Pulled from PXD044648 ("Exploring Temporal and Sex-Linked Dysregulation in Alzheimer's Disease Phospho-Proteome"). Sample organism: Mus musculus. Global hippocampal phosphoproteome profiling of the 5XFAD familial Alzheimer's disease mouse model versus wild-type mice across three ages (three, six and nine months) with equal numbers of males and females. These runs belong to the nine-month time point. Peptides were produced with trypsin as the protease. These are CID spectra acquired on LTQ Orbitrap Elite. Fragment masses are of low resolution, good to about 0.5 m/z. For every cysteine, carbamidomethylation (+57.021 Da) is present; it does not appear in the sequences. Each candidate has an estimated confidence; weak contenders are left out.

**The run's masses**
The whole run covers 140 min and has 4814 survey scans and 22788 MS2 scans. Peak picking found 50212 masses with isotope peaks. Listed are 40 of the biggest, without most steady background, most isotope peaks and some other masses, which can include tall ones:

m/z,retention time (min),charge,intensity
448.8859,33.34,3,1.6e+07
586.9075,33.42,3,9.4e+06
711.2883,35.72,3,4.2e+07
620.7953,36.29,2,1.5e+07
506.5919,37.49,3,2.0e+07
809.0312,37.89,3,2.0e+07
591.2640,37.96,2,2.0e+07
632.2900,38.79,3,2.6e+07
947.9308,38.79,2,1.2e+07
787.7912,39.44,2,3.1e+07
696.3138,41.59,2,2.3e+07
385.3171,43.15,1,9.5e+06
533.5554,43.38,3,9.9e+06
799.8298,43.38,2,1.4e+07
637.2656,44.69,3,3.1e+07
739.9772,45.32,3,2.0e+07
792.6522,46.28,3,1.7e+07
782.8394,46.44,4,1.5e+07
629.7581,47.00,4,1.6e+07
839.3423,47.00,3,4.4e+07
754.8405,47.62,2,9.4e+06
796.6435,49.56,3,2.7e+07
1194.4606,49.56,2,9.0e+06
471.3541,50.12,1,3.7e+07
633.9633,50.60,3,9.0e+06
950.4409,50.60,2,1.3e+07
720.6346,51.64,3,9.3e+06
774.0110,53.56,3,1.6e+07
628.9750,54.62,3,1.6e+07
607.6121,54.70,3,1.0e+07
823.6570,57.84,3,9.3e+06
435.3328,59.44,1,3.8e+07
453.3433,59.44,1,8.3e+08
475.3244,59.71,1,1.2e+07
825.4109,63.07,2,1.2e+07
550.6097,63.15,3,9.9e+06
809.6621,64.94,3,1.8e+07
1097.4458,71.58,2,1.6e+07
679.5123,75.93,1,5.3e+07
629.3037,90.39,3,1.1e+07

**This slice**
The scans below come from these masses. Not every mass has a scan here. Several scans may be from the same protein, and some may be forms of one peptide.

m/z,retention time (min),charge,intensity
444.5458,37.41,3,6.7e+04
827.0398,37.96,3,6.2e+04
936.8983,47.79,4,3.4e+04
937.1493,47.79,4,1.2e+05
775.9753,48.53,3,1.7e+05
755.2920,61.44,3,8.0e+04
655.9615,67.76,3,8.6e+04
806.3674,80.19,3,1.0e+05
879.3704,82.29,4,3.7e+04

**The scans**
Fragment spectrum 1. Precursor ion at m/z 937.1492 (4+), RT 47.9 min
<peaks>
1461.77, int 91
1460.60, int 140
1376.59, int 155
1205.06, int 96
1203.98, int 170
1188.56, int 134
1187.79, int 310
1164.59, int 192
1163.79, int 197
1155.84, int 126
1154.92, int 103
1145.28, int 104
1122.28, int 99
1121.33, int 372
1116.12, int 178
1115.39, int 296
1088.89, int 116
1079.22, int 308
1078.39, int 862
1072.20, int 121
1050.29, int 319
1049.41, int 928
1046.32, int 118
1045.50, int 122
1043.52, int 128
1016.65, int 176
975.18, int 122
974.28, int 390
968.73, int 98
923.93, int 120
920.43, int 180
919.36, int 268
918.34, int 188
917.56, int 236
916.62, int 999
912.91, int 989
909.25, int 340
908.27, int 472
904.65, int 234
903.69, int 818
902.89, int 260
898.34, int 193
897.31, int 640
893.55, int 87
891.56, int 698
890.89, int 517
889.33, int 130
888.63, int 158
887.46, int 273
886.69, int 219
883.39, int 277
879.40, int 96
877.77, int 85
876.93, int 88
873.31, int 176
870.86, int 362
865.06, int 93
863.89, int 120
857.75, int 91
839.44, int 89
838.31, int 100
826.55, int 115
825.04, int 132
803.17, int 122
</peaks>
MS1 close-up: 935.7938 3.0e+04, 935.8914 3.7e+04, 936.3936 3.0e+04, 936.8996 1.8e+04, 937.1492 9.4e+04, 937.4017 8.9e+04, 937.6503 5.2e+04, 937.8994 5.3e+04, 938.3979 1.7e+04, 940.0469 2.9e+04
Candidate: LAAGAESPQPASGNS(ph)PSEDDRSKSAPTS(ph)PCDQELK selected as M+1
P(correct): 0.15
Also possible: LAAGAES(ph)PQPASGNSPSEDDRSKSAPTS(ph)PCDQELK selected as M+1 (confidence 0.15); LAAGAESPQPASGNS(ph)PSEDDRSKS(ph)APTSPCDQELK selected as M+1 (confidence 0.05); LAAGAESPQPASGNSPSEDDRSKS(ph)APTS(ph)PCDQELK selected as M+1 (confidence 0.05)
Peak labels (best match):
ion	m/z
y7	889.33
y18(2+)	1072.20
y24(2+)	1376.59
y26(2+)	1460.60
y26(3+)	974.28
y28(3+)	1049.41
y29(3+)	1078.39
y30(3+)	1121.33
y33(3+)	1187.79
b19(2+)	923.93
b27(3+)	897.31

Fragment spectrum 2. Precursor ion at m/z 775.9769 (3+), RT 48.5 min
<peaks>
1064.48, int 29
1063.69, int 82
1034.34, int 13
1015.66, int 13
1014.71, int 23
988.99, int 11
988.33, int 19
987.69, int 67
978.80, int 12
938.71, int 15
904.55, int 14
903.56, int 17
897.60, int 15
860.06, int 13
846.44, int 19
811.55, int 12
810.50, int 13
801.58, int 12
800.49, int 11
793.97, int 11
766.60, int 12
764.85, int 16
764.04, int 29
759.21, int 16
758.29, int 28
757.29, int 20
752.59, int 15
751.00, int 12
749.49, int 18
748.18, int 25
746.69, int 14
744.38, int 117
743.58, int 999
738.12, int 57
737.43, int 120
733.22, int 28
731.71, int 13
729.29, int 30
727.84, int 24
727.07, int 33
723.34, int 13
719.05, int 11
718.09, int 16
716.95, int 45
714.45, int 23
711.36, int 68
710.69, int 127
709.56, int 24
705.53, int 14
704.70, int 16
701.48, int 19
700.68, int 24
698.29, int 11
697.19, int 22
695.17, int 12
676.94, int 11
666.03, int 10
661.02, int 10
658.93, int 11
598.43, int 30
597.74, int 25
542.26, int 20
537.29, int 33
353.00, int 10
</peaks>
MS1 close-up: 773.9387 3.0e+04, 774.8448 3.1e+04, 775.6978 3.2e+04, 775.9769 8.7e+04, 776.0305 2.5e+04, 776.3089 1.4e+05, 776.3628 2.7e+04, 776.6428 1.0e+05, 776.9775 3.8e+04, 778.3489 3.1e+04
Candidate: AGGS(ph)PASYHGS(ph)PEASLCPQHR
P(correct): 0.85
Also possible: AGGS(ph)PAS(ph)YHGSPEASLCPQHR (confidence 0.05); AGGS(ph)PASY(ph)HGSPEASLCPQHR (confidence 0.05)
Peak labels (best match):
ion	m/z
y4	537.29
y5	697.19
y10(2+)	597.74
y17(2+)	987.69
y18(3+)	714.45
y13-H3PO4(2+)	729.29
precursor-H3PO4(3+)	743.58
y5 13C	698.29

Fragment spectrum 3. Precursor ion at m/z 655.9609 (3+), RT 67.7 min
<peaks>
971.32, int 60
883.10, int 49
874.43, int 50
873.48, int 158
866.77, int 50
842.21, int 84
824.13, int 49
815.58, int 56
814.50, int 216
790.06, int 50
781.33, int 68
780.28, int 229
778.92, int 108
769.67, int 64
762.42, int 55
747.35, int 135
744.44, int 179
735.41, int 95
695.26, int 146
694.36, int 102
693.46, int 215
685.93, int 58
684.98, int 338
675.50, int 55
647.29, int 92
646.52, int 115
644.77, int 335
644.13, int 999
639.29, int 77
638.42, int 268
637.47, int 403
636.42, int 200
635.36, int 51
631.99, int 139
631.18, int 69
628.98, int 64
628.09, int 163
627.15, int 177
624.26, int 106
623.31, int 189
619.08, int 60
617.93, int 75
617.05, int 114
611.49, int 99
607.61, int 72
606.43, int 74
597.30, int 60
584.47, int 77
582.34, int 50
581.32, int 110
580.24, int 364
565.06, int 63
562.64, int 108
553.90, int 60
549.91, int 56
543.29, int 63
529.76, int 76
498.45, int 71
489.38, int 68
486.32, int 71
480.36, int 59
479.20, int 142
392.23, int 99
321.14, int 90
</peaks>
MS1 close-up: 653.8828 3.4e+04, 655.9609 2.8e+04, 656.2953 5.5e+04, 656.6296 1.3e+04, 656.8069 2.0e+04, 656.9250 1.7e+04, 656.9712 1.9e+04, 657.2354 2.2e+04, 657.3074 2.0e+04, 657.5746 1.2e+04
Candidate: TTS(ph)PDLFESQSLTSASSK
P(correct): 0.75
Also possible: TT(ph)SPDLFESQSLTSASSK (confidence 0.10); T(ph)TSPDLFESQSLTSASSK (confidence 0.10)
Peak labels (best match):
ion	m/z
y3	321.14
y4	392.23
y5	479.20
y6	580.24
y8	780.28
y10(2+)	498.45
y11(2+)	562.64
y12(2+)	636.42
b6	695.26
b7	842.21
b8	971.32
b9(2+)	529.76
b11(2+)	637.47
b13(2+)	744.44
y8-H2O	762.42
b6-H3PO4	597.30
b12-H3PO4(2+)	644.77
b12-H2O(2+)	684.98
b13-H2O(2+)	735.41
b14-H2O(2+)	778.92
b15-H2O(2+)	814.50
y16-H2O(2+) or b8-H3PO4	873.48
precursor-H3PO4(3+)	623.31
y5 13C	480.36
y6 13C	581.32
y8 13C	781.33

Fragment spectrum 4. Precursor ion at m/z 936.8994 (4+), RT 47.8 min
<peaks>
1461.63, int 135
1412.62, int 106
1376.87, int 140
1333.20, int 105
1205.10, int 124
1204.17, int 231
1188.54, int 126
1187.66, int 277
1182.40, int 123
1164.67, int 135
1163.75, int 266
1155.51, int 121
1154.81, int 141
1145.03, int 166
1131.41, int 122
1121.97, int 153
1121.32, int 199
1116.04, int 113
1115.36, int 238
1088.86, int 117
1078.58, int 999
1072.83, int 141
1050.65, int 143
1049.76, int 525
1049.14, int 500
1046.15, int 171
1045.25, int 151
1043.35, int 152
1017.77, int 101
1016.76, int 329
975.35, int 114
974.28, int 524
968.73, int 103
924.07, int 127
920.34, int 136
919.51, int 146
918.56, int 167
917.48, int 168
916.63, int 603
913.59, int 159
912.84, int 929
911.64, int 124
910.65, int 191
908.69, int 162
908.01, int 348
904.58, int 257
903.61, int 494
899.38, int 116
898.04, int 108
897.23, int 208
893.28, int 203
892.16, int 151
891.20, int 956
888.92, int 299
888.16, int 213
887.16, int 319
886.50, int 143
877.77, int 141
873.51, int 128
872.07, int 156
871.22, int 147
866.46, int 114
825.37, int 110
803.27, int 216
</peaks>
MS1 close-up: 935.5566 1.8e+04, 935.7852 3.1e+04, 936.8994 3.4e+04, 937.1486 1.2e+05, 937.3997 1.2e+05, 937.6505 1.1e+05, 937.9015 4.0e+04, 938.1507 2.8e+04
Candidate: LAAGAESPQPASGNS(ph)PSEDDRSKSAPTS(ph)PCDQELK
P(correct): 0.30
Also possible: LAAGAES(ph)PQPASGNSPSEDDRSKSAPTS(ph)PCDQELK (confidence 0.15); LAAGAESPQPASGNSPS(ph)EDDRSKSAPTS(ph)PCDQELK (confidence 0.10); LAAGAESPQPASGNS(ph)PSEDDRSKS(ph)APTSPCDQELK (confidence 0.05)
Peak labels (best match):
ion	m/z
y12	1412.62
y23(2+)	1333.20
y24(2+)	1376.87
y26(3+)	974.28
y28(3+)	1049.14
b9	825.37
b18(2+)	866.46
b19(2+)	924.07
y27(3+) or y28-H3PO4(3+)	1016.76
precursor-H3PO4(4+)	912.84

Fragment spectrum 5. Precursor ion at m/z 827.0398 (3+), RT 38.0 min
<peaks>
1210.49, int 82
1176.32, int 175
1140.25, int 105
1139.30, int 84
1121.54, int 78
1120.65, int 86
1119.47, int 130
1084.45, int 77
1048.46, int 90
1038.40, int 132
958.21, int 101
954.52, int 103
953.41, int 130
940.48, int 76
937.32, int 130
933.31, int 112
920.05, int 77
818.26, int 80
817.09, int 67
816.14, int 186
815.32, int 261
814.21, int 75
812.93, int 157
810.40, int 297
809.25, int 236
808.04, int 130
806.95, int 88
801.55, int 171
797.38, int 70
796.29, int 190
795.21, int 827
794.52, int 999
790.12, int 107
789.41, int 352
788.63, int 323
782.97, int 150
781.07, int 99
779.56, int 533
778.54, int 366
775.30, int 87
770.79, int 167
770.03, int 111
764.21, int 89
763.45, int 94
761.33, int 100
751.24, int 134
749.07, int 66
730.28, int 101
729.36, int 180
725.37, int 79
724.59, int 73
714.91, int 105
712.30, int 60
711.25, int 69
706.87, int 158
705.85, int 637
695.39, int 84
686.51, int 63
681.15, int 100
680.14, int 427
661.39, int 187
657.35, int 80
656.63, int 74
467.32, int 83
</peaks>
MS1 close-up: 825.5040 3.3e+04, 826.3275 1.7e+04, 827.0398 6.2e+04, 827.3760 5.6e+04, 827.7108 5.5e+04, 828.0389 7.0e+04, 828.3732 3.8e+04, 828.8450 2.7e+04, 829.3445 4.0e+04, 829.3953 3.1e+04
Candidate: KLAAGAESPQPASGNS(ph)PSEDDRSK
P(correct): 0.55
Also possible: KLAAGAESPQPAS(ph)GNSPSEDDRSK (confidence 0.25)
Peak labels (best match):
ion	m/z
y8	933.31
y8(2+)	467.32
y12(2+)	680.14
y17(2+)	920.05
y18(3+)	656.63
y20(2+)	1048.46
y22(2+)	1119.47
y23(2+)	1176.32
b10	953.41
b8-NH3	711.25
precursor-H3PO4(3+)	794.52

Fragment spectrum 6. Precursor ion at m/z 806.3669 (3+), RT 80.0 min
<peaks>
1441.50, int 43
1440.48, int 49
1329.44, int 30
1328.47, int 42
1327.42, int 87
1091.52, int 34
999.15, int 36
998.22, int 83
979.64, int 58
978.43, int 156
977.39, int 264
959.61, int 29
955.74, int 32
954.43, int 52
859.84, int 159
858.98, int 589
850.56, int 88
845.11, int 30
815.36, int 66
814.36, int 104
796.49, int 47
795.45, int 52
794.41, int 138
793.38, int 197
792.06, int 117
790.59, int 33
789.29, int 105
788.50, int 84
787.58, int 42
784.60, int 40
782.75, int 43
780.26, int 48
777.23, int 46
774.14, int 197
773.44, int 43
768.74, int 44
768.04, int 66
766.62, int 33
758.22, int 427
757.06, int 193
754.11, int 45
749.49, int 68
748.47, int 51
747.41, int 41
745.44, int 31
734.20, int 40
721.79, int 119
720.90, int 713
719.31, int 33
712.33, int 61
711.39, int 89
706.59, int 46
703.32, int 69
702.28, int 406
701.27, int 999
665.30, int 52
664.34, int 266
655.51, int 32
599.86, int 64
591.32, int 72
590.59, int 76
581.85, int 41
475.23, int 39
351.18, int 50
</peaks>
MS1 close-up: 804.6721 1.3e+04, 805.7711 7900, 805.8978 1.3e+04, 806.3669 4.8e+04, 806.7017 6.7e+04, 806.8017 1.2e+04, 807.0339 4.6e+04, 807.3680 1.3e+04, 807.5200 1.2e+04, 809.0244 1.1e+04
Candidate: QNS(ph)ATESAESIEIYIPEAQTR
P(correct): 0.55
Also possible: QNSAT(ph)ESAESIEIYIPEAQTR (confidence 0.10); QNSATESAES(ph)IEIYIPEAQTR (confidence 0.10); QNSATES(ph)AESIEIYIPEAQTR (confidence 0.10)
Peak labels (best match):
ion	m/z
y4	475.23
y6	701.27
y7	814.36
y8	977.39
b9	998.22
b11(2+)	599.86
b12	1327.42
b12(2+)	664.34
b13	1440.48
b13(2+)	720.90
b15(2+)	858.98
b7-H2O	780.26
b14-H2O(2+)	793.38
y6 13C	702.28
y7 13C	815.36
y8 13C	978.43
b9 13C	999.15
b12 13C	1328.47
b13 13C	1441.50

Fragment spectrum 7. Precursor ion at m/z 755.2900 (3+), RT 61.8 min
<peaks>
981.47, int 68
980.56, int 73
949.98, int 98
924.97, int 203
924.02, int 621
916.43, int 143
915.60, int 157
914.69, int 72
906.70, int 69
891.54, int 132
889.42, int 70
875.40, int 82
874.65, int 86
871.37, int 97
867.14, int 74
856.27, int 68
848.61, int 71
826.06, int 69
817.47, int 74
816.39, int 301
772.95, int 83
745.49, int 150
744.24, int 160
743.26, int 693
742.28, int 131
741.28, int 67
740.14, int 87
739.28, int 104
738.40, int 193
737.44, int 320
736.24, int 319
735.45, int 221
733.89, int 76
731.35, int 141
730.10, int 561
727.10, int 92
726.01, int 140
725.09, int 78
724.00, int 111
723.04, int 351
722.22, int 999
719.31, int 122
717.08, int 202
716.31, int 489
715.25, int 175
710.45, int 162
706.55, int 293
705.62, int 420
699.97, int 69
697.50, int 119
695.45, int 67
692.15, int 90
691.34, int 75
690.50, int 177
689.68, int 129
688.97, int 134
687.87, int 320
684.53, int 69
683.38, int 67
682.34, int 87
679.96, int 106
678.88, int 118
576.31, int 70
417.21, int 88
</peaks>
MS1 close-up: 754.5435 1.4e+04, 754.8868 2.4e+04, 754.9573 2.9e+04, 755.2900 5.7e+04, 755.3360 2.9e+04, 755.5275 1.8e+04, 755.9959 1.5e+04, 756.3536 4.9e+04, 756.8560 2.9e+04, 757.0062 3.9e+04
Candidate: GDMISQSGLS(ph)NSTESLDS(ph)M(ox)K selected as M+1
P(correct): 0.30
Also possible: GDMISQSGLS(ph)NSTES(ph)LDSM(ox)K selected as M+1 (confidence 0.10); GDMISQSGLSNS(ph)TESLDS(ph)M(ox)K selected as M+1 (confidence 0.10); GDMISQSGLSNSTES(ph)LDS(ph)M(ox)K selected as M+1 (confidence 0.10)
Peak labels (best match):
ion	m/z
y4	576.31
y11(2+)	687.87
y13(2+)	772.95
y14(2+)	816.39
y16(2+)	924.02
y17(2+)	980.56
b4	417.21
b7	719.31
b9	889.42
b14-H2O(2+) or y12-H2O(2+)	735.45
b9-H2O or y15-H2O(2+)	871.37
precursor-H3PO4(3+)	722.22

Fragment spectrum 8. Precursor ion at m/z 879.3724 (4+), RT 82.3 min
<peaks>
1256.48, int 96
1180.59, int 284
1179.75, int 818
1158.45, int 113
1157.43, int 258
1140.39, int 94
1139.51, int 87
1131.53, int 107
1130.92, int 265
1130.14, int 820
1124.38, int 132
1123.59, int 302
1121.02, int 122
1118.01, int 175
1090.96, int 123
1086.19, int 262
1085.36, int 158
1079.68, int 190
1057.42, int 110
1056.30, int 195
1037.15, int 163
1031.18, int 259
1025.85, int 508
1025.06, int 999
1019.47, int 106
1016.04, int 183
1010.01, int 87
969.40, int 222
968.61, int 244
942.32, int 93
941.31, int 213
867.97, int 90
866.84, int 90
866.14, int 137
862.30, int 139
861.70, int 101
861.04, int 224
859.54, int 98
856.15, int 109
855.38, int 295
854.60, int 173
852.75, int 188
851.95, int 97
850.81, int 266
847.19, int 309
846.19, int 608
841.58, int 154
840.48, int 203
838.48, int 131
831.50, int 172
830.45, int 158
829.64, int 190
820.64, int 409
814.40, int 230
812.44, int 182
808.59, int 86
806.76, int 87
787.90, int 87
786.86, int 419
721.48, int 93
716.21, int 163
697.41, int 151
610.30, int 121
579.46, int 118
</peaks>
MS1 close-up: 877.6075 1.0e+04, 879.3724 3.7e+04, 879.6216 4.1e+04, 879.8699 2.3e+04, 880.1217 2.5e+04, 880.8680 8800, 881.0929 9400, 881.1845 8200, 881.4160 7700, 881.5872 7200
Candidate: HSAESSTSEDNS(ph)PEHPYLPLVTDEDSWYNK
P(correct): 0.60
Also possible: HS(ph)AESSTSEDNSPEHPYLPLVTDEDSWYNK (confidence 0.10); HSAES(ph)STSEDNSPEHPYLPLVTDEDSWYNK (confidence 0.05); HSAESS(ph)TSEDNSPEHPYLPLVTDEDSWYNK (confidence 0.05)
Peak labels (best match):
ion	m/z
y4	610.30
y5	697.41
y6	812.44
y7	941.31
y8	1056.30
y9	1157.43
y10	1256.48
b15(2+)	838.48
b18(2+)	1025.06
b20(2+)	1130.14
b21(2+)	1179.75
b21(3+)	786.86
b22(3+)	820.64
b29(3+)	1123.59
y9-NH3	1140.39
b10 or b27(3+)	1031.18
y7 13C	942.32
y8 13C	1057.42
y9 13C	1158.45

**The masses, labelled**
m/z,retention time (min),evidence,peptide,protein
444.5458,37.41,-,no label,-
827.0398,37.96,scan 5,KLAAGAESPQPASGNS(ph)PSEDDRSK (site uncertain),Prkce
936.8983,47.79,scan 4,LAAGAESPQPASGNS(ph)PSEDDRSKSAPTS(ph)PCDQELK (only a guess),"Prkce, if the peptide is right"
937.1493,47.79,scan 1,LAAGAESPQPASGNS(ph)PSEDDRSKSAPTS(ph)PCDQELK selected as M+1 (only a guess),"Prkce, if the peptide is right"
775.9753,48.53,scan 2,AGGS(ph)PASYHGS(ph)PEASLCPQHR (site uncertain),Epn2
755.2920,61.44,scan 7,GDMISQSGLS(ph)NSTESLDS(ph)M(ox)K selected as M+1 (only a guess),"Dlgap1, if the peptide is right"
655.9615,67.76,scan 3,TTS(ph)PDLFESQSLTSASSK (site uncertain),Epn2
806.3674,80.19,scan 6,QNS(ph)ATESAESIEIYIPEAQTR (site uncertain),Dlgap1
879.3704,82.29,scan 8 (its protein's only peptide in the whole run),HSAESSTSEDNS(ph)PEHPYLPLVTDEDSWYNK (site uncertain),Rundc3a (rests on one peptide)

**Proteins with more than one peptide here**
- Scans 2 and 3: 2 peptides of MKIAA1065 protein (Epn2, Q69ZS5). These scans cover residues 207-227 and 504-521 of its 658 residues.